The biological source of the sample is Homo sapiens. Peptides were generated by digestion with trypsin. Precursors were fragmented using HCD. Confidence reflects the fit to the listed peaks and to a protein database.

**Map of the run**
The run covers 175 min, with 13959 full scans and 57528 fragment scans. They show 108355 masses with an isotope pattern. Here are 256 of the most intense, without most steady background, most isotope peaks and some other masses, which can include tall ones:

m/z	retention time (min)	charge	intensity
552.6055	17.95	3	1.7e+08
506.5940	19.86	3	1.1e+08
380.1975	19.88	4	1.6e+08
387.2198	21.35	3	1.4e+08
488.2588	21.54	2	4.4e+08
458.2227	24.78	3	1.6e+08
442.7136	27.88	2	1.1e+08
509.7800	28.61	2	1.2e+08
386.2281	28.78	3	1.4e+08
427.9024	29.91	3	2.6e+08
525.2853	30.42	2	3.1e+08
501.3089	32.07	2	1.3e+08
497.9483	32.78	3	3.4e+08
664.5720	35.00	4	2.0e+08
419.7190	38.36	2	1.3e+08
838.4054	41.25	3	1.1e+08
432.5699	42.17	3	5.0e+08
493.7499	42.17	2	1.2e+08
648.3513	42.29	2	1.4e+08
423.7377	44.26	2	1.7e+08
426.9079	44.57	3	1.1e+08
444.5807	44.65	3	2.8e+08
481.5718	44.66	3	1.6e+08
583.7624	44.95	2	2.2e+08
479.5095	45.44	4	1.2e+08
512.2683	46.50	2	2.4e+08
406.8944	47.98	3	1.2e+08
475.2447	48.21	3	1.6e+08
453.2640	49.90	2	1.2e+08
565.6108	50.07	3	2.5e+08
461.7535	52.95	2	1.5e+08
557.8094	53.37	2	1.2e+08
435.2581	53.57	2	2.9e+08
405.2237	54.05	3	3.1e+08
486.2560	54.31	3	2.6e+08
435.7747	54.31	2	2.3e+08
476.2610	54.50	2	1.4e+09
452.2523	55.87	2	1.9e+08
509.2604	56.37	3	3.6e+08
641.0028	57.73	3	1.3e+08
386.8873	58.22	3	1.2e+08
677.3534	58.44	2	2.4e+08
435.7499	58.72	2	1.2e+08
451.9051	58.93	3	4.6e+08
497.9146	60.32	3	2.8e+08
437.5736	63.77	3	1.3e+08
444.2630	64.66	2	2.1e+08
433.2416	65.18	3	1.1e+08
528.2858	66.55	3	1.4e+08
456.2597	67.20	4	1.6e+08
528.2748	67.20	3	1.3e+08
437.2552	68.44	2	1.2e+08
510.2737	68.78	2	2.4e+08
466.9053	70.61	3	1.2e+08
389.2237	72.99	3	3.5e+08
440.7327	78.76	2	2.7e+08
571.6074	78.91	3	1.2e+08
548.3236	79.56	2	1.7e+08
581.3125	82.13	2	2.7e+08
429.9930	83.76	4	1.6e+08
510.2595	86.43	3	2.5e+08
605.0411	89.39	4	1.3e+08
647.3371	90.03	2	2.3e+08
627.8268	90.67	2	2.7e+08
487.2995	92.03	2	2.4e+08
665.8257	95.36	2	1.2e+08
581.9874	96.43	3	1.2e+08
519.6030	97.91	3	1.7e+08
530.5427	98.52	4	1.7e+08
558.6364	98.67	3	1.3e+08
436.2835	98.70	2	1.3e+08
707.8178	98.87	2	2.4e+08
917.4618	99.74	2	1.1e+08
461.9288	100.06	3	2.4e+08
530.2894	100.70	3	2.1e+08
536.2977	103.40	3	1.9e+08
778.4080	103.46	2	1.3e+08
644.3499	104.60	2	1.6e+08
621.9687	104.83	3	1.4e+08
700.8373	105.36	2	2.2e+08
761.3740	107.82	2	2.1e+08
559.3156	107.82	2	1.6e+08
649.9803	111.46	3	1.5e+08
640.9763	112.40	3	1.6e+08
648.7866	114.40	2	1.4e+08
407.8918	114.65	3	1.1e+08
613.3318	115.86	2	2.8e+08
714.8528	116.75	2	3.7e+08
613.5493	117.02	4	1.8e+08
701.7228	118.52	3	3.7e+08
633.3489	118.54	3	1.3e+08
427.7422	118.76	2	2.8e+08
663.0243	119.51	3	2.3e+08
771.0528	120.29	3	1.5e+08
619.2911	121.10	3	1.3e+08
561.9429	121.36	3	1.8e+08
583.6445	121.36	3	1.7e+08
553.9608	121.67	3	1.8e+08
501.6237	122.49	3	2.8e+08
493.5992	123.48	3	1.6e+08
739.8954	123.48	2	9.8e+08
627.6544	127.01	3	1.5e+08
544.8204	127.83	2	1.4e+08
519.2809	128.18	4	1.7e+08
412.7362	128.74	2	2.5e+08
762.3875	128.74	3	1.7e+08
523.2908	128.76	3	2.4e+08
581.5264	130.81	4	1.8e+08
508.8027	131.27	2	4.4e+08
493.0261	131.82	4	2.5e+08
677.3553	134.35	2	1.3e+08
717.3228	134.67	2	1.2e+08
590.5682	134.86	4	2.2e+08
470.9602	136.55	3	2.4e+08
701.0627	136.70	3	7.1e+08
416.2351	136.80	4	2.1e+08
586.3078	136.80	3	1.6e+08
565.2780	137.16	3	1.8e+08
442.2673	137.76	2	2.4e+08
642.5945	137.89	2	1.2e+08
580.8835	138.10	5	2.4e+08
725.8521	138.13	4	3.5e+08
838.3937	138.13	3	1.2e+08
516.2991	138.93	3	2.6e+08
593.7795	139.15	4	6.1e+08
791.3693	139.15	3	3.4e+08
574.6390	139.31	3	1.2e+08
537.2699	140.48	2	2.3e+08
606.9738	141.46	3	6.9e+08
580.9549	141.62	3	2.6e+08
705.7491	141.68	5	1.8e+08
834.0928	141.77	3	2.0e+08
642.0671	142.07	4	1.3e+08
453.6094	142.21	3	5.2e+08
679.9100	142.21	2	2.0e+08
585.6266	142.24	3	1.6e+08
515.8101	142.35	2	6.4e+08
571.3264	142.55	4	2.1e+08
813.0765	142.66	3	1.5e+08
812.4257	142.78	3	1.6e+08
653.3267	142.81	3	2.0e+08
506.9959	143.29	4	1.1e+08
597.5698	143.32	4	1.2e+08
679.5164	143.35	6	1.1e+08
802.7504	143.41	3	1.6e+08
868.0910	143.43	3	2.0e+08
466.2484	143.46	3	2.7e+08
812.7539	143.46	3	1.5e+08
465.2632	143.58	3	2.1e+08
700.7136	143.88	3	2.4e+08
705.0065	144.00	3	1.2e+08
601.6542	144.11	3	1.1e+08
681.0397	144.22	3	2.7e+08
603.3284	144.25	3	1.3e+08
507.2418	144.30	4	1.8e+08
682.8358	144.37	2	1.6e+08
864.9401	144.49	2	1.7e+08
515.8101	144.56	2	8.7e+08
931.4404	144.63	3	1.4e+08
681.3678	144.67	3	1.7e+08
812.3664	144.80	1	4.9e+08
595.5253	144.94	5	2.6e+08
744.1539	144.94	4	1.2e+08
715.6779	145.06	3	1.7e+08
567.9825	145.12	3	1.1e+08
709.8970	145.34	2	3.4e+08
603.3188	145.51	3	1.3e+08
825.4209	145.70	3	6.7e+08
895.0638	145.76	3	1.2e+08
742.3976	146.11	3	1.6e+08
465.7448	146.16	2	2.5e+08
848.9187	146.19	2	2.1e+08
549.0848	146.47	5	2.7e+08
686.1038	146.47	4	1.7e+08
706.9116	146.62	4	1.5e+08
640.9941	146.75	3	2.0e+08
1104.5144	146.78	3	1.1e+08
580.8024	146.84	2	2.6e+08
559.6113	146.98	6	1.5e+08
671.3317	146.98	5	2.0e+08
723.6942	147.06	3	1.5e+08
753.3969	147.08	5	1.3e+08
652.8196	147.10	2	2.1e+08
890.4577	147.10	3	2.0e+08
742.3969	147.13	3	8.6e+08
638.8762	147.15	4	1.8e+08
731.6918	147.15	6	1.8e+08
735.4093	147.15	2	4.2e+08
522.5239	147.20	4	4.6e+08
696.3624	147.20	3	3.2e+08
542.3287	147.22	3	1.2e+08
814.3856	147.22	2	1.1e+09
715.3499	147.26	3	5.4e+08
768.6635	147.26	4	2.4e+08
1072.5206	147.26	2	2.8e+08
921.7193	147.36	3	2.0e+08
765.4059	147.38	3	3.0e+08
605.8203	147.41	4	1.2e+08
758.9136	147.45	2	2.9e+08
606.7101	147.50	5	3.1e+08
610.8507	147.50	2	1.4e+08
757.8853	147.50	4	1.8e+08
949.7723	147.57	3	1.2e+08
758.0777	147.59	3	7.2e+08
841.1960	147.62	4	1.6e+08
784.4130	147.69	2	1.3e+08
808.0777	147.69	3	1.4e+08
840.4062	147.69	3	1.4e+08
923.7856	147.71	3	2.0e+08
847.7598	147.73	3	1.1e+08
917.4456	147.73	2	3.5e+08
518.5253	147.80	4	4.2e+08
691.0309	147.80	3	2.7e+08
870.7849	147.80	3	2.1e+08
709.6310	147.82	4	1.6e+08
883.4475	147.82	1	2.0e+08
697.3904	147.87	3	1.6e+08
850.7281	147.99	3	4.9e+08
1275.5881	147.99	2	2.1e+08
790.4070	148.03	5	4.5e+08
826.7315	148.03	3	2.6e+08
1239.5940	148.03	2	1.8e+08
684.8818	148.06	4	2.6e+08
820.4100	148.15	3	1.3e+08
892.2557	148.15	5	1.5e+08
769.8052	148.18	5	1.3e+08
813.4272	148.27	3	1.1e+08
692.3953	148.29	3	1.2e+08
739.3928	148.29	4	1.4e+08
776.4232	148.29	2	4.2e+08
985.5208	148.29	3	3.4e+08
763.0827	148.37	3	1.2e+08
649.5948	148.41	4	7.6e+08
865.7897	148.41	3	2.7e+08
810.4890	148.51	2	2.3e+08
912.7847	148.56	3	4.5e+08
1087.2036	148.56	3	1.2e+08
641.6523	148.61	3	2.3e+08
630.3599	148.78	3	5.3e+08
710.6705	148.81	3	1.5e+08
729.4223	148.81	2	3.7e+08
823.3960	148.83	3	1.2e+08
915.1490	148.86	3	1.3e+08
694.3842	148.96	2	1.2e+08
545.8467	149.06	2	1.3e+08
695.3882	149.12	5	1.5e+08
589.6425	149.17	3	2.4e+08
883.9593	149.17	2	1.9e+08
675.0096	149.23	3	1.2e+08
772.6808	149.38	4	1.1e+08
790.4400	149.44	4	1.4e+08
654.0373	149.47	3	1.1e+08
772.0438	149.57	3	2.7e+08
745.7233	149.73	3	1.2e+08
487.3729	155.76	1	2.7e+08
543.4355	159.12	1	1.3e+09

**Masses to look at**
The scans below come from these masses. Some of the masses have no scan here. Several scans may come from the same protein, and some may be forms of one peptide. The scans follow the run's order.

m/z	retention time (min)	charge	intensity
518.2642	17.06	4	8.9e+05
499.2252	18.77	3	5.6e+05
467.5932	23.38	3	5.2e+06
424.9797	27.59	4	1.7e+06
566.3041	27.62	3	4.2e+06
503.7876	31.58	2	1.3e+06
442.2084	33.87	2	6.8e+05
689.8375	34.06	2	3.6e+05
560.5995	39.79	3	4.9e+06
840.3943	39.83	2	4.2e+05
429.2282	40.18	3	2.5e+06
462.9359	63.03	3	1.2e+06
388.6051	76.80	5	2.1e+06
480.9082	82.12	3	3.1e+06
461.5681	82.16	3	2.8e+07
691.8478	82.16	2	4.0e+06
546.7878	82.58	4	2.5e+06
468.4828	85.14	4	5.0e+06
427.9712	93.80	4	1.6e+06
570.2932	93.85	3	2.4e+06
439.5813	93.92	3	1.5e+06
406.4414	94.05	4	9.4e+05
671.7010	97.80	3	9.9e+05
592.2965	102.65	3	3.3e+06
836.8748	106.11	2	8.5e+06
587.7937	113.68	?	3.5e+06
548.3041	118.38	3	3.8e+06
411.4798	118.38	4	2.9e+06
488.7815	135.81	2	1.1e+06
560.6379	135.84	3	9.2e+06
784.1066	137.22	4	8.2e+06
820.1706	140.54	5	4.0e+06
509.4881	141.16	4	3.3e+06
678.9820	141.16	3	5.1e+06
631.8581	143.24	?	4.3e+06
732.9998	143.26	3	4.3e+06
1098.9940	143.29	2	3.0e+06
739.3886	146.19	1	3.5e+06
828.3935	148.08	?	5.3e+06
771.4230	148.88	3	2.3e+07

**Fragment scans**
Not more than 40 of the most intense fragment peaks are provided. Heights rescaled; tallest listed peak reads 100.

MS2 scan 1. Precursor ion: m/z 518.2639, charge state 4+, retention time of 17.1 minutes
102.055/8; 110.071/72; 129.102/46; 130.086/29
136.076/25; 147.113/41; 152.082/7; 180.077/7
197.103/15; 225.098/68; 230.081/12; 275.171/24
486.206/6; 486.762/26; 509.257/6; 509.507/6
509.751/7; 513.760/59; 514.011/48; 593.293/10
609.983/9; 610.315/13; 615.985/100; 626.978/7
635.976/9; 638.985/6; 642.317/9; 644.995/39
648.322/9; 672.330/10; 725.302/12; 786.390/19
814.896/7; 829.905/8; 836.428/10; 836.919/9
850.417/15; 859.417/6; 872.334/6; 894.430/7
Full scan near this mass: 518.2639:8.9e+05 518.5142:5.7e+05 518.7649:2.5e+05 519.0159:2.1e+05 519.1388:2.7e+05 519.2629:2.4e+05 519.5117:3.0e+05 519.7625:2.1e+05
Matches:
1. HSPGPTRTVSTGTSRSADGAK | tentative, 60%
From: a variant or close relative of Optineurin (OPTN, Q96CV9), if the peptide is right
Assignments:
mz,ion
110.07,imm(H)
129.10,y1-H2O
130.09,y1-NH3
147.11,y1
197.10,a2
225.10,b2
275.17,y3
513.76,precursor-H2O 4+
514.01,precursor-NH3 4+
615.99,y19 3+
645.00,y20 3+

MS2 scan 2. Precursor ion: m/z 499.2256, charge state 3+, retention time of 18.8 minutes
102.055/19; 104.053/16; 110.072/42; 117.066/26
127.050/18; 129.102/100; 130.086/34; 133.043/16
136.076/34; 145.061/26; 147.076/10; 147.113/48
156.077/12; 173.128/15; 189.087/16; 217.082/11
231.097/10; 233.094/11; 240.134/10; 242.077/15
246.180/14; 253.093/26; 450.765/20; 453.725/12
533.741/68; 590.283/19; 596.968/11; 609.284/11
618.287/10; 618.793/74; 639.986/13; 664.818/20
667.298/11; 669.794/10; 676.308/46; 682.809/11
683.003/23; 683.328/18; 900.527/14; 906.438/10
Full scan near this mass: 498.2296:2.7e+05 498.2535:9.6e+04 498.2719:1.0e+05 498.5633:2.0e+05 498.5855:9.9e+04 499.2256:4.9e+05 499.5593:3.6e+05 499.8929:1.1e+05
Matches:
1. GSDGLC(cam)C(cam)QSREVK | firm, 99%
From: ATP-dependent RNA helicase DDX1 (DDX1, Q92499)
Assignments:
mz,ion
102.06,imm(E)
117.07,a2
127.05,b2-H2O
129.10,y1-H2O
130.09,y1-NH3
133.04,imm(C(cam))
145.06,b2
147.11,y1
242.08,b3-H2O
246.18,y2
453.73,y7 2+
533.74,y8 2+
590.28,y9 2+
618.79,y10 2+
667.30,y11-H2O 2+
676.31,y11 2+
906.44,y7

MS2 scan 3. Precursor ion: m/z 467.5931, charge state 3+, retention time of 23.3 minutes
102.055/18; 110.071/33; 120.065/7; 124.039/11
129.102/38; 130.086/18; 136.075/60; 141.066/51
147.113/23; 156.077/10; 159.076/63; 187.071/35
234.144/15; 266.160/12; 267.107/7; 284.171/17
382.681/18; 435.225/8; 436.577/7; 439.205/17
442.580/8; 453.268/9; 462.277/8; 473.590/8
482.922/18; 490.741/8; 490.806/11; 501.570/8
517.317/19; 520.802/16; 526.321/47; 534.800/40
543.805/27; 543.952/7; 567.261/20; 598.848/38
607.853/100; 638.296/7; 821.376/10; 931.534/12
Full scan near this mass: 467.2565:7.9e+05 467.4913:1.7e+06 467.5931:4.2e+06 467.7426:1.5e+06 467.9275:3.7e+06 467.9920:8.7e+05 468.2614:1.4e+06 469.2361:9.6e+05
Matches:
1. GEYAVRAIKEHK | good, 90%
From: ATP-dependent RNA helicase DDX1 (DDX1, Q92499)
Assignments:
mz,ion
102.06,imm(E)
110.07,imm(H)
129.10,y1-H2O
130.09,y1-NH3
136.08,imm(Y)
147.11,y1
159.08,a2
187.07,b2
266.16,y2-H2O
267.11,int. EH
284.17,y2
490.81,y8 2+
517.32,y9-H2O 2+
526.32,y9 2+
598.85,y10-H2O 2+
607.85,y10 2+

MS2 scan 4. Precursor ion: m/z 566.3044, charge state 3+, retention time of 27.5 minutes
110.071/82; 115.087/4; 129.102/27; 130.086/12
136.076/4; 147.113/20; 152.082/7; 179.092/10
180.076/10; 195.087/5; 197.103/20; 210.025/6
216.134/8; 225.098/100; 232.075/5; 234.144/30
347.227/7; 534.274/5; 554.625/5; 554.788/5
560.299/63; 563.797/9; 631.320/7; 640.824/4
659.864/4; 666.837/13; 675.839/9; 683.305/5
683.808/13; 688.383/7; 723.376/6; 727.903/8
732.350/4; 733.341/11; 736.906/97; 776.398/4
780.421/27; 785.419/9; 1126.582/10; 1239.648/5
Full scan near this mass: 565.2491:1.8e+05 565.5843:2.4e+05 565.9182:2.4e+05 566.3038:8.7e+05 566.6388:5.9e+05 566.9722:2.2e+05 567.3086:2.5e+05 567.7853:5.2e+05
Matches:
1. HSPGPTRTVSTGTALSK | good, 90%
From: Optineurin (OPTN, Q96CV9)
Assignments:
mz,ion
110.07,imm(H)
129.10,y1-H2O
130.09,y1-NH3
147.11,y1
197.10,a2
216.13,y2-H2O
225.10,b2
234.14,y2
347.23,y3
560.30,precursor-H2O 3+
631.32,b13-H2O 2+
659.86,y13 2+
666.84,b14-H2O 2+
675.84,b14 2+
688.38,y14 2+
723.38,b15-H2O 2+
727.90,y15-H2O 2+
736.91,y15 2+
780.42,y16 2+

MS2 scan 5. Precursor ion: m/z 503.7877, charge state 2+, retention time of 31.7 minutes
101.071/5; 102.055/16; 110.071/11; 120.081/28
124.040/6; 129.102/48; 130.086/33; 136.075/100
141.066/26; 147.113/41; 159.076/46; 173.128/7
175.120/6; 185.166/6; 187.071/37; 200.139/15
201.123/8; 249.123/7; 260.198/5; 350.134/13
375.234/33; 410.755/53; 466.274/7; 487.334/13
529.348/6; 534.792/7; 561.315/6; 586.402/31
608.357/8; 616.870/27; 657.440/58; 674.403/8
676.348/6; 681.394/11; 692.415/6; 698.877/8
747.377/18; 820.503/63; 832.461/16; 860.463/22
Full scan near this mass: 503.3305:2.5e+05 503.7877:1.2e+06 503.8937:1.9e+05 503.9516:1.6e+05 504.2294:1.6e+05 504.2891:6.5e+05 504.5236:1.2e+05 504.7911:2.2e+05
Relative to scan 3, the neutral mass is about 394.20 Da lighter. Shared peaks include scan 3's b2 and y1. Shifted by that mass, divided by the ion's charge: that scan's y10 2+ to 410.76 (y7 2+ here).
Matches:
1. GEYAVRAIK | firm, 99%
From: ATP-dependent RNA helicase DDX1 (DDX1, Q92499)
Assignments:
mz,ion
102.06,imm(E)
129.10,y1-H2O
130.09,y1-NH3
136.08,imm(Y)
147.11,y1
159.08,a2
187.07,b2
260.20,y2
350.13,b3
410.76,y7 2+
466.27,y8-H2O 2+
487.33,y4
586.40,y5
657.44,y6
747.38,b7
820.50,y7
832.46,a8
860.46,b8

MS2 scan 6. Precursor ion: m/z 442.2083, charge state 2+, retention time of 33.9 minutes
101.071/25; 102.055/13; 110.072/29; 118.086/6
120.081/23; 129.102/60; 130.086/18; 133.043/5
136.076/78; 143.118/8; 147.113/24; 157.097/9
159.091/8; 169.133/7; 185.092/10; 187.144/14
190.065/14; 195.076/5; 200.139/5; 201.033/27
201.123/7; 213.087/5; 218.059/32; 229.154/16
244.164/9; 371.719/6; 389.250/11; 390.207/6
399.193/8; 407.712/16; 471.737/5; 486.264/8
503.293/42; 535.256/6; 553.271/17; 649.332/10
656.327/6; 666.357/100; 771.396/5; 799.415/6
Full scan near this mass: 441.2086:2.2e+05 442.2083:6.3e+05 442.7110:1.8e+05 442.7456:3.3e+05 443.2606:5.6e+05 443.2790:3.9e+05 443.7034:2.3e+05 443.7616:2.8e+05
Matches:
1. GC(cam)YNTRL | good, 95%
From: ATP-dependent RNA helicase DDX1 (DDX1, Q92499)
Assignments:
mz,ion
133.04,imm(C(cam))
136.08,imm(Y)
190.07,a2
218.06,b2
389.25,y3
486.26,y4-NH3
503.29,y4
649.33,y5-NH3
666.36,y5

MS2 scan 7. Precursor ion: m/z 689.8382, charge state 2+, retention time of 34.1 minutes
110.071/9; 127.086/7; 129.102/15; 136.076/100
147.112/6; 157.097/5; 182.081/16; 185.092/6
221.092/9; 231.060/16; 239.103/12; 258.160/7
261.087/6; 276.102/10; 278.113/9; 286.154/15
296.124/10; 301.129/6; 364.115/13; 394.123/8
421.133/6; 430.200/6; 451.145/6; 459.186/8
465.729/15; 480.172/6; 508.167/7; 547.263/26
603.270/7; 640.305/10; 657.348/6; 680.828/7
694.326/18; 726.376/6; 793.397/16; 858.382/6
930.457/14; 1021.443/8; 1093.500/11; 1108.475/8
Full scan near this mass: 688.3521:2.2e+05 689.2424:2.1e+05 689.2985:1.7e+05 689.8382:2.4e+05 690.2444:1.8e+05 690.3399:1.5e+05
Matches:
1. VWYHVC(cam)SSRGK | firm, 99%
From: ATP-dependent RNA helicase DDX1 (DDX1, Q92499)
Assignments:
mz,ion
110.07,imm(H)
129.10,y1-H2O
136.08,imm(Y)
147.11,y1
258.16,a2
286.15,b2
301.13,int. YH
465.73,y8 2+
547.26,y9 2+
640.31,y10 2+
680.83,precursor-H2O 2+
694.33,y6
793.40,y7
930.46,y8

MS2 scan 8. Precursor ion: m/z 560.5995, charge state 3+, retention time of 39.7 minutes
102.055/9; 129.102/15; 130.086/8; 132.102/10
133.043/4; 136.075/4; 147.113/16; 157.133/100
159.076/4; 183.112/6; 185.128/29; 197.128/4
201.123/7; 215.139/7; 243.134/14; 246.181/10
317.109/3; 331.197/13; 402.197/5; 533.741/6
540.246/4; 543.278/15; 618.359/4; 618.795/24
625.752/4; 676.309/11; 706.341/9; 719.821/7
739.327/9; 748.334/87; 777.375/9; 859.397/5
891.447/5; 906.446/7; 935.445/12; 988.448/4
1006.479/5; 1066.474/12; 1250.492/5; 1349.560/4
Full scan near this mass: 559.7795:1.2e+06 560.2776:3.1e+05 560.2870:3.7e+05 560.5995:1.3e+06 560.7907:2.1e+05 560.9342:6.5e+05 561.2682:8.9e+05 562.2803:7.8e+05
Relative to scan 2, the neutral mass is about 184.12 Da heavier. Recurring here: that scan's y1, y2, y7, y8 2+, y10 2+ and y11 2+.
Matches:
1. AIGSDGLC(cam)C(cam)QSREVK | firm, 99%
From: ATP-dependent RNA helicase DDX1 (DDX1, Q92499)
Assignments:
mz,ion
102.06,imm(E)
129.10,y1-H2O
130.09,y1-NH3
133.04,imm(C(cam))
147.11,y1
157.13,a2
185.13,b2
246.18,y2
317.11,int. GSDG
533.74,y8 2+
618.36,y5
618.80,y10 2+
676.31,y11 2+
719.82,y12 2+
739.33,y13-H2O 2+
748.33,y13 2+
906.45,y7
1066.47,y8

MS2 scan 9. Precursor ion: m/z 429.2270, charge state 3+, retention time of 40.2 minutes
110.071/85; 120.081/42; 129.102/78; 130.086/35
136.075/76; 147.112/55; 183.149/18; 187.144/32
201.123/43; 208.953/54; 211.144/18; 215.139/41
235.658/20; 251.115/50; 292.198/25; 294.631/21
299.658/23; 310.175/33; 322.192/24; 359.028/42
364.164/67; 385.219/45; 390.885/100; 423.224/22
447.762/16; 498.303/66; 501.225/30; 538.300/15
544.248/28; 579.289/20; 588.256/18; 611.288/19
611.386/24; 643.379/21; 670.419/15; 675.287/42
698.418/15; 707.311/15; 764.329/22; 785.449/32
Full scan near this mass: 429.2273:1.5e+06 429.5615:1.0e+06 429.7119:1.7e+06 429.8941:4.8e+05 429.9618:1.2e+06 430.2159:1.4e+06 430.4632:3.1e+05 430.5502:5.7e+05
Matches:
1. DLRIISSHGC(cam)K | firm, 99%
From: Sodium/potassium-transporting ATPase subunit alpha-2 (ATP1A2, P50993)
Assignments:
mz,ion
110.07,imm(H)
129.10,y1-H2O
130.09,y1-NH3
147.11,y1
201.12,a2
251.12,y4 2+
294.63,y5 2+
364.16,y3
385.22,b3
390.89,y10 3+
423.22,precursor-H2O 3+
498.30,b4
501.23,y4
588.26,y5
611.39,b5
670.42,a6
675.29,y6
698.42,b6
785.45,b7

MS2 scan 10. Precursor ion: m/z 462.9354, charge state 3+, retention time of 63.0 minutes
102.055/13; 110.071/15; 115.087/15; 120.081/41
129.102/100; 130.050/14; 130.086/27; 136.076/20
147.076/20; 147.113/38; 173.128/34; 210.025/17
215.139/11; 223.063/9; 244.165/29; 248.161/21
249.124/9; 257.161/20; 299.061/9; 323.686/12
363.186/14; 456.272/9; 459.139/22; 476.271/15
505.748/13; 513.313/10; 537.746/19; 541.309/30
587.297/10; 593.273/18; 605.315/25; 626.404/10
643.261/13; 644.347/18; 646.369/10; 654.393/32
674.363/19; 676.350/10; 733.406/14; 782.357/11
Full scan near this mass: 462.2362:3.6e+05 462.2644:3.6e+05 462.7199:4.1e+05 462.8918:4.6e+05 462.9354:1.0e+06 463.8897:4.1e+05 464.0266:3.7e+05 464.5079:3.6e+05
Matches:
1. VDRAVLKELSEK | firm, 99%
From: Optineurin (OPTN, Q96CV9)
Assignments:
mz,ion
102.06,imm(E)
129.10,y1-H2O
130.09,y1-NH3
147.11,y1
363.19,y3
456.27,b8 2+
476.27,y4
513.31,a5
541.31,b5
587.30,y5-H2O
605.32,y5
654.39,b6
733.41,y6

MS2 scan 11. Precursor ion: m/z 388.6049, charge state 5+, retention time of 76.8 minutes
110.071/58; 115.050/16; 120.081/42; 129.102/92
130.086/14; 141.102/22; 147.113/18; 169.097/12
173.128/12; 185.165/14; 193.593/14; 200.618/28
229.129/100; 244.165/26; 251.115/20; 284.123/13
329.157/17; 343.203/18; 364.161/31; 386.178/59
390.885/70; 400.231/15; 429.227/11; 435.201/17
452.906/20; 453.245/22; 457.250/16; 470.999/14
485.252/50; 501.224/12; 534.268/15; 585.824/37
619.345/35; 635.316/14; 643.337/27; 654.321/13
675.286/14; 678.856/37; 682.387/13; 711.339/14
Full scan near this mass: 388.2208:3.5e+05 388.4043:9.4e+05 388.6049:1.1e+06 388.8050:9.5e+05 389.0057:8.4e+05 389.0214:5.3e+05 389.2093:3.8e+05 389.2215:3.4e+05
Matches:
1. GGDRVPADLRIISSHGC(cam)K at M+1 | firm, 99%
From: Sodium/potassium-transporting ATPase subunit alpha-2 (ATP1A2, P50993)
Assignments:
mz,ion
110.07,imm(H)
115.05,b2
129.10,y1-H2O
130.09,y1-NH3
141.10,int. PA-CO
147.11,y1
169.10,int. PA
193.59,b4 2+
251.12,y4 2+
284.12,int. PAD
329.16,int. GDR
364.16,y3
386.18,b4
390.89,y10 3+
429.23,y11 3+
452.91,y12 3+
485.25,precursor 4+
501.22,y4
585.82,y10 2+
643.34,y11 2+
675.29,y6
678.86,y12 2+

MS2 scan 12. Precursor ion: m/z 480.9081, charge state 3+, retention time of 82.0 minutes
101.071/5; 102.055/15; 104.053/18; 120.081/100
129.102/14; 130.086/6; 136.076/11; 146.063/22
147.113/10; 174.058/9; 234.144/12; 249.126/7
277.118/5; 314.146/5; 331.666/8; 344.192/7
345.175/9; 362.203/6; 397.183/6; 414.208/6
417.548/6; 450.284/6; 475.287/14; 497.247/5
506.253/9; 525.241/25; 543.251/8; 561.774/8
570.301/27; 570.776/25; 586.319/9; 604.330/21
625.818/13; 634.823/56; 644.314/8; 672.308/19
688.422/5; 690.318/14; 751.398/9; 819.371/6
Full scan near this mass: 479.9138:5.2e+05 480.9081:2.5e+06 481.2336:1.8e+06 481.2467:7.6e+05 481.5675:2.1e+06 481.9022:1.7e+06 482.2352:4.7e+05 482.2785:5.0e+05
Matches:
1. EERQFFEIQSK | firm, 99%
From: Optineurin (OPTN, Q96CV9)
Assignments:
mz,ion
101.07,imm(Q)
102.06,a1
120.08,imm(F)
129.10,y1-H2O
130.09,y1-NH3
147.11,y1
234.14,y2
277.12,int. FE
344.19,y3-H2O
345.18,y3-NH3
362.20,y3
397.18,b3-H2O
414.21,int. ERQ
475.29,y4
525.24,b4-H2O
543.25,b4
586.32,y5-H2O
604.33,y5
672.31,b5-H2O
690.32,b5
751.40,y6
819.37,b6-H2O

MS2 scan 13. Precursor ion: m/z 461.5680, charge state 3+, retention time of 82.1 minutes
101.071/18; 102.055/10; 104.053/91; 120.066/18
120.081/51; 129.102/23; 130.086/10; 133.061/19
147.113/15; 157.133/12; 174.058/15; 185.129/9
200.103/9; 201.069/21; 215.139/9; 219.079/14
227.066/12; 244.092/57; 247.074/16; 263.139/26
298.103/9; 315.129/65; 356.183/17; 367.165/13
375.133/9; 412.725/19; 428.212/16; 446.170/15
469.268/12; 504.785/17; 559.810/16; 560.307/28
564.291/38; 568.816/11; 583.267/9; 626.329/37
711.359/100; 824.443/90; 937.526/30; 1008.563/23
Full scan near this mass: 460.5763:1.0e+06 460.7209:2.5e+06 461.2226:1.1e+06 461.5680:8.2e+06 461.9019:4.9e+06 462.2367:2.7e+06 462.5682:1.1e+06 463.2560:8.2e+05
Matches:
1. MDQAIIFC(cam)RTK | firm, 99%
From: ATP-dependent RNA helicase DDX1 (DDX1, Q92499)
Assignments:
mz,ion
101.07,imm(Q)
104.05,imm(M)
120.08,imm(F)
129.10,y1-H2O
130.09,y1-NH3
147.11,y1
157.13,int. AI-CO
185.13,int. AI
200.10,int. QA
219.08,a2
244.09,int. DQ
247.07,b2
315.13,int. DQA
356.18,y5 2+
375.13,b3
412.73,y6 2+
428.21,int. DQAI
446.17,b4
469.27,y7 2+
504.79,y8 2+
559.81,y9-H2O 2+
560.31,y9-NH3 2+
564.29,y4
568.82,y9 2+
626.33,y10 2+
711.36,y5
824.44,y6
937.53,y7
1008.56,y8

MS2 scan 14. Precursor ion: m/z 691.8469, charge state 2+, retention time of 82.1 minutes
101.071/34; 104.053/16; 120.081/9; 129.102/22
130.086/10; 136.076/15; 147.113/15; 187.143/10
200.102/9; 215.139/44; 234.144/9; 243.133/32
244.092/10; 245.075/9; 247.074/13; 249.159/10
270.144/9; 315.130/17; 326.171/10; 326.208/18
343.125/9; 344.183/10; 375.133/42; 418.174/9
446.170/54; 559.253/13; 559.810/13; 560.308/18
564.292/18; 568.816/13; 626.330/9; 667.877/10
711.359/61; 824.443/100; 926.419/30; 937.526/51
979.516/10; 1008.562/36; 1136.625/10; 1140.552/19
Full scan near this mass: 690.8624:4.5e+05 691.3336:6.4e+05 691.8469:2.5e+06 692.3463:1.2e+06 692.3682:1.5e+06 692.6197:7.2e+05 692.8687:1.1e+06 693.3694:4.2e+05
Same neutral mass as scan 13, in a different charge state and at about the same time. Recurring here: scan 13's y1, y4, y5, y6, y7, y8, y9 2+ and y10 2+.
Matches:
1. MDQAIIFC(cam)RTK | firm, 99%
From: ATP-dependent RNA helicase DDX1 (DDX1, Q92499)
Assignments:
mz,ion
101.07,imm(Q)
104.05,imm(M)
120.08,imm(F)
129.10,y1-H2O
130.09,y1-NH3
147.11,y1
200.10,int. QA
244.09,int. DQ
247.07,b2
315.13,int. DQA
375.13,b3
418.17,a4
446.17,b4
559.25,b5
559.81,y9-H2O 2+
560.31,y9-H2O 2+ isotope
564.29,y4
568.82,y9 2+
626.33,y10 2+
711.36,y5
824.44,y6
937.53,y7
1008.56,y8
1136.63,y9

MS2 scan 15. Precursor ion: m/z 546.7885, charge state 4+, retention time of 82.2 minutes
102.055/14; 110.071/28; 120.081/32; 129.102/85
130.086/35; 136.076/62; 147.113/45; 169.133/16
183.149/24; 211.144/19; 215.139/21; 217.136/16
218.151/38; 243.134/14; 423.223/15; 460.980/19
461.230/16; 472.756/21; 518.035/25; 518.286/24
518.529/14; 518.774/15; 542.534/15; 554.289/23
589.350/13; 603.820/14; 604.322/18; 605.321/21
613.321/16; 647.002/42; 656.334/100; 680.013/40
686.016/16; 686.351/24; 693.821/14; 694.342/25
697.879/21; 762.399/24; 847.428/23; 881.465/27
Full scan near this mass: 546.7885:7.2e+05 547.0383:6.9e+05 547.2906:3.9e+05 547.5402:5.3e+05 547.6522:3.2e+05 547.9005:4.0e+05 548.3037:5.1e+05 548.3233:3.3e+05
Matches:
1. RPRSAYNVYVAERFQEAK | good, 90%
From: Transcription factor A, mitochondrial (TFAM, Q00059)
Assignments:
mz,ion
102.06,imm(E)
120.08,imm(F)
129.10,y1-H2O
130.09,y1-NH3
136.08,imm(Y)
147.11,y1
218.15,y2
423.22,b7 2+
472.76,b8 2+
542.53,precursor-NH3 4+
554.29,b9 2+
603.82,b10 2+
604.32,b10 2+ isotope
613.32,b15 3+
656.33,b16 3+
680.01,b17 3+

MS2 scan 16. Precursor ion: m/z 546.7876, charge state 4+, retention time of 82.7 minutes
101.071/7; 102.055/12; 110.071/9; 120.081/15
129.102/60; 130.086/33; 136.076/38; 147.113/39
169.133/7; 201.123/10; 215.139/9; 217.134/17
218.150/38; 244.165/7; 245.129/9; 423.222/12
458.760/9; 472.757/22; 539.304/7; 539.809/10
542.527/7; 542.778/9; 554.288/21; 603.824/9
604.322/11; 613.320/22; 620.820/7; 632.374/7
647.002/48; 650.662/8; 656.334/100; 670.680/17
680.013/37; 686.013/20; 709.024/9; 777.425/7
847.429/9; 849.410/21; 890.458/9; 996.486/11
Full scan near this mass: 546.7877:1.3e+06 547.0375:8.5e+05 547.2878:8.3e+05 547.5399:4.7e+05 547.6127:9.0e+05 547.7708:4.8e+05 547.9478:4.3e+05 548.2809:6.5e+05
The same precursor as scan 15. Shared peaks include that scan's b8 2+, b9 2+, b10 2+, b15 3+, b16 3+, b17 3+, y1 and y2.
Matches:
1. RPRSAYNVYVAERFQEAK | good, 90%
From: Transcription factor A, mitochondrial (TFAM, Q00059)
Assignments:
mz,ion
101.07,imm(Q)
102.06,imm(E)
120.08,imm(F)
129.10,y1-H2O
130.09,y1-NH3
136.08,imm(Y)
147.11,y1
201.12,y2-NH3
218.15,y2
423.22,b7 2+
472.76,b8 2+
542.53,precursor-NH3 4+
542.78,precursor-NH3 4+ isotope
554.29,b9 2+
603.82,b10 2+
604.32,b10 2+ isotope
613.32,b15 3+
620.82,y10 2+
656.33,b16 3+
680.01,b17 3+

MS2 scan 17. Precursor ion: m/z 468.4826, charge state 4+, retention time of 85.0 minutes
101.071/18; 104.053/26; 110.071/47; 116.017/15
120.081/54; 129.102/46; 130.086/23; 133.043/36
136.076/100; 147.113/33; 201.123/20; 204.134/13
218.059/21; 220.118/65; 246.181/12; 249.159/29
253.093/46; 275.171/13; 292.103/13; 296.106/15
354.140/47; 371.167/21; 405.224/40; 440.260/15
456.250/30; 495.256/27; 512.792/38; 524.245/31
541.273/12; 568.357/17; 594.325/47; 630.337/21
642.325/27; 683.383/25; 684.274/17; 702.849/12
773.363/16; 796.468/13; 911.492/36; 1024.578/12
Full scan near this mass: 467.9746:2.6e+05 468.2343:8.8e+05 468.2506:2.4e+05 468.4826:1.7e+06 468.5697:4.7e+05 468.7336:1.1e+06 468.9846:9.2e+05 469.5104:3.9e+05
Matches:
1. HDTIGC(cam)YLDIDKGHVK | firm, 99%
From: ATP-dependent RNA helicase DDX1 (DDX1, Q92499)
Assignments:
mz,ion
110.07,imm(H)
129.10,y1-H2O
130.09,y1-NH3
133.04,imm(C(cam))
136.08,imm(Y)
147.11,y1
218.06,int. GC(cam)
246.18,y2
253.09,b2
354.14,b3
440.26,y4
456.25,y8 2+
512.79,y9 2+
524.25,b5
568.36,y5
594.33,y10 2+
683.38,y6
684.27,b6
702.85,y12 2+
796.47,y7
911.49,y8
1024.58,y9

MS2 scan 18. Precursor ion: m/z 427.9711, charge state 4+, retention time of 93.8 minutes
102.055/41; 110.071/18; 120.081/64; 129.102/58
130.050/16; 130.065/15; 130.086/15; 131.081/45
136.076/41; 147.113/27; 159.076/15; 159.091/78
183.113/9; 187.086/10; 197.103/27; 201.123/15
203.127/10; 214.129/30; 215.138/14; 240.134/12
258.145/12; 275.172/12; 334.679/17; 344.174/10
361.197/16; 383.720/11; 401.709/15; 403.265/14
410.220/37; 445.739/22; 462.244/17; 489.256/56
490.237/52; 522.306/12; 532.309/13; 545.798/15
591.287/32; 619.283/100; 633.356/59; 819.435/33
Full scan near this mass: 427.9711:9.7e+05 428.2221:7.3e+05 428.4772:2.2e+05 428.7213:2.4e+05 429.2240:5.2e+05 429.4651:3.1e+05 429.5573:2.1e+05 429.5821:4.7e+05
Matches:
1. GRFEELSAWTEKQK | firm, 99%
From: Optineurin (OPTN, Q96CV9)
Assignments:
mz,ion
102.06,imm(E)
120.08,imm(F)
129.10,y1-H2O
130.09,y1-NH3
131.08,int. SA-CO
147.11,y1
159.08,int. SA
159.09,imm(W)
183.11,int. LS-H2O
197.10,b2-NH3
201.12,int. LS
214.13,b2
258.15,y2-NH3
275.17,y2
344.17,b3-NH3
361.20,b3
401.71,y6-NH3 2+
403.27,y3
410.22,y6 2+
445.74,y7 2+
462.24,a4
489.26,y8 2+
490.24,b4
532.31,y4
545.80,y9 2+
591.29,a5
619.28,b5
633.36,y5
819.44,y6

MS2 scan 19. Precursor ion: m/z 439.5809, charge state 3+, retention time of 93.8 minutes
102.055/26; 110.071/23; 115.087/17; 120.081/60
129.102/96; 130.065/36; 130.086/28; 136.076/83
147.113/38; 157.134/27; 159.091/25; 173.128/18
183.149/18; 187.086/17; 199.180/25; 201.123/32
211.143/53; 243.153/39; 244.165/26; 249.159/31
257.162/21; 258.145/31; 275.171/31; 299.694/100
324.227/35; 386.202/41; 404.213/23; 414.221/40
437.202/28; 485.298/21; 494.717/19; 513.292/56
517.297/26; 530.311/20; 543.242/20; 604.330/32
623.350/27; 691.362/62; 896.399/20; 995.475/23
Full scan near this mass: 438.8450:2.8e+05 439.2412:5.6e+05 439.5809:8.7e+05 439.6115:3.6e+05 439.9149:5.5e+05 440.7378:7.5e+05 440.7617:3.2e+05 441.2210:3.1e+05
Matches:
1. AWRVISSIEQK | good, 85%
2. AWRVLSSIEQK | speculative, 15%
From: 14-3-3 protein theta (YWHAQ, P27348) (or a close relative)
Assignments (first sequence):
mz,ion
102.06,imm(E)
129.10,y1-H2O
130.09,y1-NH3
147.11,y1
159.09,imm(W)
257.16,y2-H2O
258.15,y2-NH3
275.17,y2
386.20,y3-H2O
404.21,y3
414.22,b3
485.30,a4
513.29,b4
517.30,y4
530.31,y9 2+
604.33,y5
623.35,y10 2+
691.36,y6

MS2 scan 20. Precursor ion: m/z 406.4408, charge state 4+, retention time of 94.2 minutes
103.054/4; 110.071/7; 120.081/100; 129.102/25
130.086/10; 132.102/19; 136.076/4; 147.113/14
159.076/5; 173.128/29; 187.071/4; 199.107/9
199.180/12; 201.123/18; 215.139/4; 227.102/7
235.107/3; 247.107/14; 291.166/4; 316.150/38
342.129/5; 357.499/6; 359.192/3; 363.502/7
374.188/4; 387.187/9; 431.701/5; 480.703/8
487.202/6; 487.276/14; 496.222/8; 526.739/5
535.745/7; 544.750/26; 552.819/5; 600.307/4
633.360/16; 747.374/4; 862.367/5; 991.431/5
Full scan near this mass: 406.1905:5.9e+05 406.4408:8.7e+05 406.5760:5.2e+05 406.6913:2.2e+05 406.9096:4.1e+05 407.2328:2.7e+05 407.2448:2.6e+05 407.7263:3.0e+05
Matches:
1. SLDAFPEDFC(cam)RHK at M+1 | firm, 99%
From: N-terminal kinase-like protein (SCYL1, Q96KG9)
Assignments:
mz,ion
110.07,imm(H)
120.08,imm(F)
129.10,y1-H2O
130.09,y1-NH3
147.11,y1
159.08,int. DA-CO
173.13,a2
187.07,int. DA
199.11,int. PE-CO
201.12,b2
227.10,int. PE
316.15,b3
342.13,int. PED
359.19,a4
363.50,y8 3+
374.19,y5 2+
387.19,b4
431.70,y6 2+
496.22,y7 2+
535.75,y8-H2O 2+
544.75,y8 2+
600.31,y4
747.37,y5
991.43,y7

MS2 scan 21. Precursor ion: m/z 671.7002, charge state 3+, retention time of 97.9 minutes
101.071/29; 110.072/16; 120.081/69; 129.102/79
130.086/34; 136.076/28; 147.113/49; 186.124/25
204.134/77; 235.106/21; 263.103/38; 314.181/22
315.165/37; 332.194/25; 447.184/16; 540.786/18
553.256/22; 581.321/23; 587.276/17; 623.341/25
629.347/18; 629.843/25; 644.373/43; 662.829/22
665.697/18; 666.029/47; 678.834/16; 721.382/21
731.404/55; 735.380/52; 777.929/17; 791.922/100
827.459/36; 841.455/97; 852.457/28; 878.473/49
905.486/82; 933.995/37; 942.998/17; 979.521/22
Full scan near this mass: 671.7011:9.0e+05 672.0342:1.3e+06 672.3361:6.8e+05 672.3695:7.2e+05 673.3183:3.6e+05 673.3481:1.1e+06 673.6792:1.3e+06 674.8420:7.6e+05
Matches:
1. GAPERILDRC(cam)STILVQGK | good, 90%
From: Sodium/potassium-transporting ATPase subunit alpha-2 (ATP1A2, P50993)
Assignments:
mz,ion
101.07,a2
129.10,y1-H2O
130.09,y1-NH3
147.11,y1
186.12,y2-H2O
204.13,y2
314.18,y3-H2O
315.17,y3-NH3
332.19,y3
581.32,y10 2+
665.70,precursor-H2O 3+
666.03,precursor-NH3 3+
678.83,b12 2+
735.38,b13 2+
791.92,b14 2+
841.46,b15 2+
852.46,b8
905.49,b16 2+
934.00,b17 2+

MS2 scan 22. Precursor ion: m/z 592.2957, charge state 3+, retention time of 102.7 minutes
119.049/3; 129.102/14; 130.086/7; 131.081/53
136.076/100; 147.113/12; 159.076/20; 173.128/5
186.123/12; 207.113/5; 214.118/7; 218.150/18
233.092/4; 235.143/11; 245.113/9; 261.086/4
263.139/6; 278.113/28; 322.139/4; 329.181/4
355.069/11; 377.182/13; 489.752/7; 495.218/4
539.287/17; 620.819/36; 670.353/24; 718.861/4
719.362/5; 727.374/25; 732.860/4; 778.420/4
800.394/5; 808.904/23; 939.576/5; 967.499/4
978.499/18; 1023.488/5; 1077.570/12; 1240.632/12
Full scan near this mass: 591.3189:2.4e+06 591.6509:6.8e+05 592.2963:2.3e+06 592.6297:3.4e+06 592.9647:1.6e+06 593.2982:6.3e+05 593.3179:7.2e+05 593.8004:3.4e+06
Against scan 16, the neutral mass is about 409.26 Da lighter. The peaks in common include scan 16's y1, y2 and y10 2+.
Matches:
1. SAYNVYVAERFQEAK | firm, 99%
From: Transcription factor A, mitochondrial (TFAM, Q00059)
Assignments:
mz,ion
129.10,y1-H2O
130.09,y1-NH3
131.08,a2
136.08,imm(Y)
147.11,y1
159.08,b2
186.12,int. NV-CO
214.12,int. NV
218.15,y2
235.14,int. VY-CO
263.14,int. VY
278.11,int. YN
322.14,b3
329.18,y3-H2O
377.18,int. YNV
489.75,y8 2+
539.29,y9 2+
620.82,y10 2+
670.35,y11 2+
718.86,y12-NH3 2+
719.36,y12-NH3 2+ isotope
727.37,y12 2+
778.42,y6
800.39,y13-NH3 2+
808.90,y13 2+
978.50,y8
1077.57,y9
1240.63,y10

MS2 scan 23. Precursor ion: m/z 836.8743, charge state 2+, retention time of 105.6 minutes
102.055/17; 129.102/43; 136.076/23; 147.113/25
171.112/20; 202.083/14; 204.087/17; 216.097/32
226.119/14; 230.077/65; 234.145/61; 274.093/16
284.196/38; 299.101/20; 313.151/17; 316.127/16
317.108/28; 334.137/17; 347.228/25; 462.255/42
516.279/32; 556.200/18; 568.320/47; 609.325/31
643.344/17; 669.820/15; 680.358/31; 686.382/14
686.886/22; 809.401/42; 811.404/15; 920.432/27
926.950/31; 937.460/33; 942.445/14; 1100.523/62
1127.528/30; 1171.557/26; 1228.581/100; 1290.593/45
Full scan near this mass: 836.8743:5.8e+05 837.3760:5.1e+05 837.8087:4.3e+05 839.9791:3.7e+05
Matches:
1. DNSQGAYQEAFDISK | firm, 99%
From: 14-3-3 protein theta (YWHAQ, P27348)
Assignments:
mz,ion
102.06,imm(E)
129.10,y1-H2O
136.08,imm(Y)
147.11,y1
202.08,a2
216.10,int. SQ
230.08,b2
234.15,y2
299.10,b3-H2O
317.11,b3
334.14,int. AFD
347.23,y3
462.26,y4
556.20,b6-NH3
609.33,y5
669.82,y12-H2O 2+
680.36,y6
809.40,y7
920.43,y8-NH3
937.46,y8
1100.52,y9
1171.56,y10
1228.58,y11

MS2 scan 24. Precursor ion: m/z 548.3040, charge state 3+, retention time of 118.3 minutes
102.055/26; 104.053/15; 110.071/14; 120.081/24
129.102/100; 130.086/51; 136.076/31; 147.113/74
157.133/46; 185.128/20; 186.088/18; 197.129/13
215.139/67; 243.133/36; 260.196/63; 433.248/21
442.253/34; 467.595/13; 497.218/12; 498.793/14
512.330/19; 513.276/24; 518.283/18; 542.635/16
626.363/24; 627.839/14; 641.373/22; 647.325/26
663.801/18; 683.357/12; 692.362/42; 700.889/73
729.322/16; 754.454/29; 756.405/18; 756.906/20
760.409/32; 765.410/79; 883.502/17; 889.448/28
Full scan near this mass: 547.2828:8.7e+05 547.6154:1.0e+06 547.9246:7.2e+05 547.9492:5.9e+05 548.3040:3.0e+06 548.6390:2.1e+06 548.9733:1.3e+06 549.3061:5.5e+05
Matches:
1. LENRIKELEEELK | firm, 99%
From: C-Jun-amino-terminal kinase-interacting protein 3 (MAPK8IP3, Q9UPT6)
Assignments:
mz,ion
102.06,imm(E)
129.10,y1-H2O
130.09,y1-NH3
147.11,y1
215.14,a2
243.13,b2
260.20,y2
433.25,b7-H2O 2+
442.25,b7 2+
467.60,y11 3+
498.79,b8 2+
512.33,int. NRIK
513.28,b4
518.28,y4
542.64,precursor-NH3 3+
626.36,b5
627.84,b10 2+
647.33,y5
683.36,b11-H2O 2+
692.36,b11 2+
700.89,y11 2+
754.45,b6
756.41,y12-H2O 2+
756.91,y12-NH3 2+
760.41,y6
765.41,y12 2+
883.50,b7
889.45,y7

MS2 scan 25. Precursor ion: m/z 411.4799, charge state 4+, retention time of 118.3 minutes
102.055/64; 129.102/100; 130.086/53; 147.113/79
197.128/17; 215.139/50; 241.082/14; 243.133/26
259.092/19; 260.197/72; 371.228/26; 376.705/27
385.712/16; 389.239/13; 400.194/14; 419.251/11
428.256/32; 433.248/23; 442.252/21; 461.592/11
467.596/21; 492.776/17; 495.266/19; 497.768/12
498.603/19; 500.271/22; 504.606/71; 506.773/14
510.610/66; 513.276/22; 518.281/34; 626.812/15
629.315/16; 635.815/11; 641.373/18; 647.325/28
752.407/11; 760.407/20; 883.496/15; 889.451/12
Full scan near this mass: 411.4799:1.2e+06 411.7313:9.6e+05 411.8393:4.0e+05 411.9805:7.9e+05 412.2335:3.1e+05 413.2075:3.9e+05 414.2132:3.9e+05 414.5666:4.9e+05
The same neutral mass as scan 24, at another charge and at about the same time. Shared peaks include scan 24's b7 2+, y1, y2, y4, y5, y6, y7 and y11 3+.
Matches:
1. LENRIKELEEELK | firm, 99%
From: C-Jun-amino-terminal kinase-interacting protein 3 (MAPK8IP3, Q9UPT6)
Assignments:
mz,ion
102.06,imm(E)
129.10,y1-H2O
130.09,y1-NH3
147.11,y1
215.14,a2
241.08,int. EE-H2O
243.13,b2
259.09,int. EE
260.20,y2
371.23,y3-H2O
389.24,y3
400.19,int. ENR
433.25,b7-H2O 2+
442.25,b7 2+
467.60,y11 3+
495.27,b4-H2O
500.27,y4-H2O
510.61,y12 3+
513.28,b4
518.28,y4
629.32,y5-H2O
647.33,y5
760.41,y6
883.50,b7
889.45,y7

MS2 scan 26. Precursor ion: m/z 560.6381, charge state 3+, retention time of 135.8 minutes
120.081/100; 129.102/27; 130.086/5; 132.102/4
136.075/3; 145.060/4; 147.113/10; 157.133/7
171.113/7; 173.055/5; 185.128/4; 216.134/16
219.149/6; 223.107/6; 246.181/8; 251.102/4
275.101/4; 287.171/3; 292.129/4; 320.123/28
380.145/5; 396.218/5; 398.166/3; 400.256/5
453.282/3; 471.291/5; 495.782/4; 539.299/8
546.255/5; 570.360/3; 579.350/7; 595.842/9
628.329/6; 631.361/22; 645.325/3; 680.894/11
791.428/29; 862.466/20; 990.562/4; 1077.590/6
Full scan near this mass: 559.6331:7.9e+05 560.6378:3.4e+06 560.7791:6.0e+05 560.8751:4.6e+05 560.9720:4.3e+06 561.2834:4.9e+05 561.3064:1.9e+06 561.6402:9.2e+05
Matches:
1. DGFVALSKAPDGYIVK | firm, 99%
From: ATP-dependent RNA helicase DDX1 (DDX1, Q92499)
Assignments:
mz,ion
120.08,imm(F)
129.10,y1-H2O
130.09,y1-NH3
136.08,imm(Y)
145.06,a2
147.11,y1
157.13,int. AL-CO
171.11,int. VA
173.06,b2
185.13,int. AL
216.13,int. SK
246.18,y2
287.17,int. SKA
292.13,a3
320.12,b3
396.22,y7 2+
400.26,int. ALSK
495.78,y9 2+
539.30,y10 2+
546.26,int. PDGYI
579.35,y5
595.84,y11 2+
631.36,y12 2+
645.33,int. PDGYIV
680.89,y13 2+
791.43,y7
862.47,y8
990.56,y9
1077.59,y10

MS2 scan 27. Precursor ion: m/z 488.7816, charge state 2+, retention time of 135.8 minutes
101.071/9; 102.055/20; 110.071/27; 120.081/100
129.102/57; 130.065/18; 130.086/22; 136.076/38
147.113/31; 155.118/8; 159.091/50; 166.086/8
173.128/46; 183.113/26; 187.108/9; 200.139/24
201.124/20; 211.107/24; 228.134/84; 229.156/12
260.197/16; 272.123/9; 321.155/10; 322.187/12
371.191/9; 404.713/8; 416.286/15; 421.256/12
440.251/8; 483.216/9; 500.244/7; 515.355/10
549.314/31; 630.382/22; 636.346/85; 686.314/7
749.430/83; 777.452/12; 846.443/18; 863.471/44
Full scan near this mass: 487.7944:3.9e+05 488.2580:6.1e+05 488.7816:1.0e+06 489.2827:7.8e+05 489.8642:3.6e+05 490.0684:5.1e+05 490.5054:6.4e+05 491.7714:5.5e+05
Matches:
1. LNLSQVRF | firm, 99%
From: ATP-dependent RNA helicase DDX1 (DDX1, Q92499)
Assignments:
mz,ion
101.07,imm(Q)
120.08,imm(F)
166.09,y1
173.13,int. LS-CO
183.11,int. LS-H2O
200.14,a2
201.12,int. LS
211.11,b2-NH3
228.13,b2
322.19,y2
421.26,y3
549.31,y4
636.35,y5
749.43,y6
846.44,y7-NH3
863.47,y7

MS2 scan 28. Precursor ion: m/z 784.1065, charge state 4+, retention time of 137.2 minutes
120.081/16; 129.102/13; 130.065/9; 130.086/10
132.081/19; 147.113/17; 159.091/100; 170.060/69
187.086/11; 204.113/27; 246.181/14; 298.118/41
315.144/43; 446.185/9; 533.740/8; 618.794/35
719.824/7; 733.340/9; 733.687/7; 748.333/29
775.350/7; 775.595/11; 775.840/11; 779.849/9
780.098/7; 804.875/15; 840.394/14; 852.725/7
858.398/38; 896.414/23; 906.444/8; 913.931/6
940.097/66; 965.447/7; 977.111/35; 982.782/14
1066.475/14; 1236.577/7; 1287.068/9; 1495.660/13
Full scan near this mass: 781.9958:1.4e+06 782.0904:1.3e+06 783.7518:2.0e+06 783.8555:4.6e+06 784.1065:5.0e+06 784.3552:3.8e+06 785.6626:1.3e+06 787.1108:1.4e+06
Matches:
1. WQMNPYDRGSAFAIGSDGLC(cam)C(cam)QSREVK at M+1 | good, 95%
From: ATP-dependent RNA helicase DDX1 (DDX1, Q92499)
Assignments:
mz,ion
120.08,imm(F)
129.10,y1-H2O
130.09,y1-NH3
147.11,y1
159.09,imm(W)
246.18,y2
298.12,b2-NH3
315.14,b2
446.19,b3
533.74,y8 2+
618.79,y10 2+
719.82,y12 2+
748.33,y13 2+
804.88,y14 2+
840.39,y15 2+
858.40,y23 3+
896.41,y24 3+
906.44,y7
913.93,y16 2+
940.10,y25 3+
982.78,y26 3+
1066.48,y8
1236.58,y10
1495.66,y13

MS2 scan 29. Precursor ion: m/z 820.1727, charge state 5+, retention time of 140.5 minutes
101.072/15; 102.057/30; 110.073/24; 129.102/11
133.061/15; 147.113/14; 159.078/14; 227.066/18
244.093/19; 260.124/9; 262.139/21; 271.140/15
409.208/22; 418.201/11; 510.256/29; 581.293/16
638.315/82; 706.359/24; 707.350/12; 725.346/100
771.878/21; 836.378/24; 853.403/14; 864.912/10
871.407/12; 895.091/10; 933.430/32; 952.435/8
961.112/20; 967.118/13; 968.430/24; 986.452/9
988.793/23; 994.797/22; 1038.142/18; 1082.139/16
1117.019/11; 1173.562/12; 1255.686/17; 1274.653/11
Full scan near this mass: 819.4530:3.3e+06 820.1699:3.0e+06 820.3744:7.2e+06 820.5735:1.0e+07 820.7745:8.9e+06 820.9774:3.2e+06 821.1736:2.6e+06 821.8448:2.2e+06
Matches:
1. TGTLTQNRMTVAHMWFDNQIHEADTTEDQSGATFDK | firm, 99%
From: Sodium/potassium-transporting ATPase subunit alpha-2 (ATP1A2, P50993)
Assignments:
mz,ion
110.07,imm(H)
129.10,y1-H2O
147.11,y1
159.08,b2
244.09,int. DQ
260.12,b3
262.14,y2
409.21,y3
418.20,y8-H2O 2+
510.26,y4
581.29,y5
638.32,y6
706.36,b13 2+
725.35,y7
771.88,b14 2+
836.38,y8-NH3
853.40,y8
864.91,b15 2+
871.41,b22 3+
895.09,b23 3+
933.43,b24 3+
967.12,b25 3+
968.43,y9
1117.02,b19 2+
1173.56,b20 2+
1274.65,b12

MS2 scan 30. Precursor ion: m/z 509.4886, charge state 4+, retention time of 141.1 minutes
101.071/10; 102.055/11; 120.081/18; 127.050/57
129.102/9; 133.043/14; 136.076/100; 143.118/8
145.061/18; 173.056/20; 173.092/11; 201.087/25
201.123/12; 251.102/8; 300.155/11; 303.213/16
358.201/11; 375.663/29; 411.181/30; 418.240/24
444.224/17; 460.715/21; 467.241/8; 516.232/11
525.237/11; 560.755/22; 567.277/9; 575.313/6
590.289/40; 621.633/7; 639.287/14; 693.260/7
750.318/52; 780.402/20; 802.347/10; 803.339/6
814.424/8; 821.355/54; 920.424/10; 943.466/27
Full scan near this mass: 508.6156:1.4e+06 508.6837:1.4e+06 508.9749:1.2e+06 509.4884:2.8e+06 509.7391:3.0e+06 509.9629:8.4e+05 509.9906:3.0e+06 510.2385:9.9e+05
Matches:
1. GDYFRYLAEVAC(cam)GDDRK | firm, 99%
From: 14-3-3 protein theta (YWHAQ, P27348)
Assignments:
mz,ion
102.06,imm(E)
120.08,imm(F)
129.10,y1-H2O
133.04,imm(C(cam))
136.08,imm(Y)
145.06,a2
173.06,b2
173.09,int. AE-CO
201.09,int. AE
300.16,int. AEV
303.21,y2
375.66,y6 2+
411.18,y7 2+
418.24,y3
460.72,y8 2+
467.24,int. YFR
525.24,y9 2+
560.76,y10 2+
567.28,y14 3+
590.29,y5
621.63,y15 3+
639.29,b5
750.32,y6
802.35,b6
803.34,y7-H2O
821.36,y7
920.42,y8

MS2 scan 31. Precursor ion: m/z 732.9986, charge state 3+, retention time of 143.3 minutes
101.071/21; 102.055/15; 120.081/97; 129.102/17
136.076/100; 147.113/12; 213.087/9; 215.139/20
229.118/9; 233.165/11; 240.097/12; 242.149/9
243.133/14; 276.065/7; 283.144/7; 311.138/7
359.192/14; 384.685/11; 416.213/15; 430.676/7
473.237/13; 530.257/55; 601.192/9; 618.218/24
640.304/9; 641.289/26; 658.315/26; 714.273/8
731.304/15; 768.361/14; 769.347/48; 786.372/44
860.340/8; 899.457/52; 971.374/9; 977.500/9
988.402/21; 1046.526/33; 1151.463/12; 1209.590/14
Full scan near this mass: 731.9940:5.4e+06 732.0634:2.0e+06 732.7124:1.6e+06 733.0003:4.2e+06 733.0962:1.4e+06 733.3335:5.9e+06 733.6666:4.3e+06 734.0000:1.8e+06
Matches:
1. IDC(cam)DNLEQYFIQQGGGPDK | firm, 99%
From: ATP-dependent RNA helicase DDX1 (DDX1, Q92499)
Assignments:
mz,ion
101.07,imm(Q)
102.06,imm(E)
120.08,imm(F)
129.10,y1-H2O
136.08,imm(Y)
147.11,y1
213.09,int. PD
215.14,int. LE-CO
229.12,b2
242.15,int. IQ
243.13,int. LE
276.07,int. DC(cam)
283.14,int. YF-CO
311.14,int. YF
359.19,y3
384.69,y8-H2O 2+
416.21,y4
473.24,y5
530.26,y6
601.19,b5-NH3
618.22,b5
640.30,y7-H2O
641.29,y7-NH3
658.32,y7
714.27,b6-NH3
731.30,b6
768.36,y8-H2O
769.35,y8-NH3
786.37,y8
860.34,b7
899.46,y9
971.37,b8-NH3
988.40,b8
1046.53,y10
1151.46,b9
1209.59,y11

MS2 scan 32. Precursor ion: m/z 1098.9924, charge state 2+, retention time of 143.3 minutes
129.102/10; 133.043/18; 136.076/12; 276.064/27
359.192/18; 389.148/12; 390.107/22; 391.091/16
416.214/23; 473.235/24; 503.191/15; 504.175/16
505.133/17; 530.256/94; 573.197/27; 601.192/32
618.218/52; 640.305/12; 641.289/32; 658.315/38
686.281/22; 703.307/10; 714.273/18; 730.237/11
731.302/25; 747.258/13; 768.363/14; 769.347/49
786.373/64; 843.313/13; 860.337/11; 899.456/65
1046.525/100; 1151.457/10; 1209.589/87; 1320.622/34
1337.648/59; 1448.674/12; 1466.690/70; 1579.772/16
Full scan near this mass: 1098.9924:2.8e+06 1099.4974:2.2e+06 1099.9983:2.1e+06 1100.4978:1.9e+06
Same neutral mass as scan 31, at another charge and at about the same time. Recurring here: scan 31's y4, y5, y6, y7, y8, y9, y10 and y11.
Matches:
1. IDC(cam)DNLEQYFIQQGGGPDK | firm, 99%
From: ATP-dependent RNA helicase DDX1 (DDX1, Q92499)
Assignments:
mz,ion
129.10,y1-H2O
133.04,imm(C(cam))
136.08,imm(Y)
276.06,int. DC(cam)
359.19,y3
389.15,b3
390.11,int. C(cam)DN
391.09,int. DC(cam)D
416.21,y4
473.24,y5
503.19,int. C(cam)DNL
504.18,b4
505.13,int. DC(cam)DN
530.26,y6
601.19,b5-NH3
618.22,b5
640.31,y7-H2O
641.29,y7-NH3
658.32,y7
703.31,a6
714.27,b6-NH3
731.30,b6
768.36,y8-H2O
769.35,y8-NH3
786.37,y8
843.31,b7-NH3
860.34,b7
899.46,y9
1046.53,y10
1151.46,b9
1209.59,y11
1320.62,y12-NH3
1337.65,y12
1448.67,y13-H2O
1466.69,y13
1579.77,y14

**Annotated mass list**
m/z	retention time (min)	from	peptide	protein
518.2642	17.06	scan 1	HSPGPTRTVSTGTSRSADGAK (uncertain)	a variant or close relative of OPTN, if the peptide is right
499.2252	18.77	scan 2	GSDGLC(cam)C(cam)QSREVK	DDX1
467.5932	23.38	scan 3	GEYAVRAIKEHK	DDX1
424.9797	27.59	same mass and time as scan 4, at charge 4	HSPGPTRTVSTGTALSK	OPTN
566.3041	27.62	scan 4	HSPGPTRTVSTGTALSK	OPTN
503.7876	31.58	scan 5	GEYAVRAIK	DDX1
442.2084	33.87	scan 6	GC(cam)YNTRL	DDX1
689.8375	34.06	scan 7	VWYHVC(cam)SSRGK	DDX1
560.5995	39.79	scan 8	AIGSDGLC(cam)C(cam)QSREVK	DDX1
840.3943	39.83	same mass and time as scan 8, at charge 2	AIGSDGLC(cam)C(cam)QSREVK	DDX1
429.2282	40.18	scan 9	DLRIISSHGC(cam)K	ATP1A2
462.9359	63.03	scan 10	VDRAVLKELSEK	OPTN
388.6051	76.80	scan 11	GGDRVPADLRIISSHGC(cam)K at M+1	ATP1A2
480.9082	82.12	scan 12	EERQFFEIQSK	OPTN
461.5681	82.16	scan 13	MDQAIIFC(cam)RTK	DDX1
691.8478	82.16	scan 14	MDQAIIFC(cam)RTK	DDX1
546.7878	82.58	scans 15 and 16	RPRSAYNVYVAERFQEAK	TFAM
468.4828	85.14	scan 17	HDTIGC(cam)YLDIDKGHVK	DDX1
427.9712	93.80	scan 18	GRFEELSAWTEKQK	OPTN
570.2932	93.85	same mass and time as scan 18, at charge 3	GRFEELSAWTEKQK	OPTN
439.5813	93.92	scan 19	AWRVISSIEQK	YWHAQ (or a close relative)
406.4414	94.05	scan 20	SLDAFPEDFC(cam)RHK at M+1	SCYL1
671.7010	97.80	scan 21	GAPERILDRC(cam)STILVQGK	ATP1A2
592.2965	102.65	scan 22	SAYNVYVAERFQEAK	TFAM
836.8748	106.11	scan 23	DNSQGAYQEAFDISK	YWHAQ
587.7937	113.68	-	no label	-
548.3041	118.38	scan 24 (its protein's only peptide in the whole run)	LENRIKELEEELK	MAPK8IP3 (rests on one peptide)
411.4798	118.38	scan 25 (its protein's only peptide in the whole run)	LENRIKELEEELK	MAPK8IP3 (rests on one peptide)
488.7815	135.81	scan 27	LNLSQVRF	DDX1
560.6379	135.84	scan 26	DGFVALSKAPDGYIVK	DDX1
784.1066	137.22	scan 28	WQMNPYDRGSAFAIGSDGLC(cam)C(cam)QSREVK at M+1	DDX1
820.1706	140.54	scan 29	TGTLTQNRMTVAHMWFDNQIHEADTTEDQSGATFDK	ATP1A2
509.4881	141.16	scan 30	GDYFRYLAEVAC(cam)GDDRK	YWHAQ
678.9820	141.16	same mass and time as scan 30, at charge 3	GDYFRYLAEVAC(cam)GDDRK	YWHAQ
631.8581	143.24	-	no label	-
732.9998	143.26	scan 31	IDC(cam)DNLEQYFIQQGGGPDK	DDX1
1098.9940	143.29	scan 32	IDC(cam)DNLEQYFIQQGGGPDK	DDX1
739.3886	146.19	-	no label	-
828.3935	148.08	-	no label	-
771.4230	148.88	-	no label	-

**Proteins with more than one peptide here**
- Scans 2, 3, 5, 6, 7, 8, 13, 14, 17, 26, 27, 28, 31 and 32: 12 peptides of ATP-dependent RNA helicase DDX1 (DDX1, Q92499). These scans cover residues 91-117, 189-204, 253-268, 359-366, 494-535 and 626-643 of its 740 residues.
- Scans 4, 10, 12 and 18: 4 peptides of Optineurin (OPTN, Q96CV9). These scans cover residues 67-91, 197-213 and 418-429 of its 577 residues. Scan 1 may belong here too.
- Scans 9, 11, 21 and 29: 4 peptides of Sodium/potassium-transporting ATPase subunit alpha-2 (ATP1A2, P50993). These scans cover residues 193-210, 376-411 and 506-523 of its 1020 residues.
- Scans 15, 16 and 22: 2 peptides of Transcription factor A, mitochondrial (TFAM, Q00059). These scans cover residues 157-174 of its 246 residues.
- Scans 19, 23 and 30: 3 peptides of 14-3-3 protein theta (YWHAQ, P27348). These scans cover residues 58-68, 123-139 and 143-157 of its 245 residues. 1 of the peptides could also come from a close relative.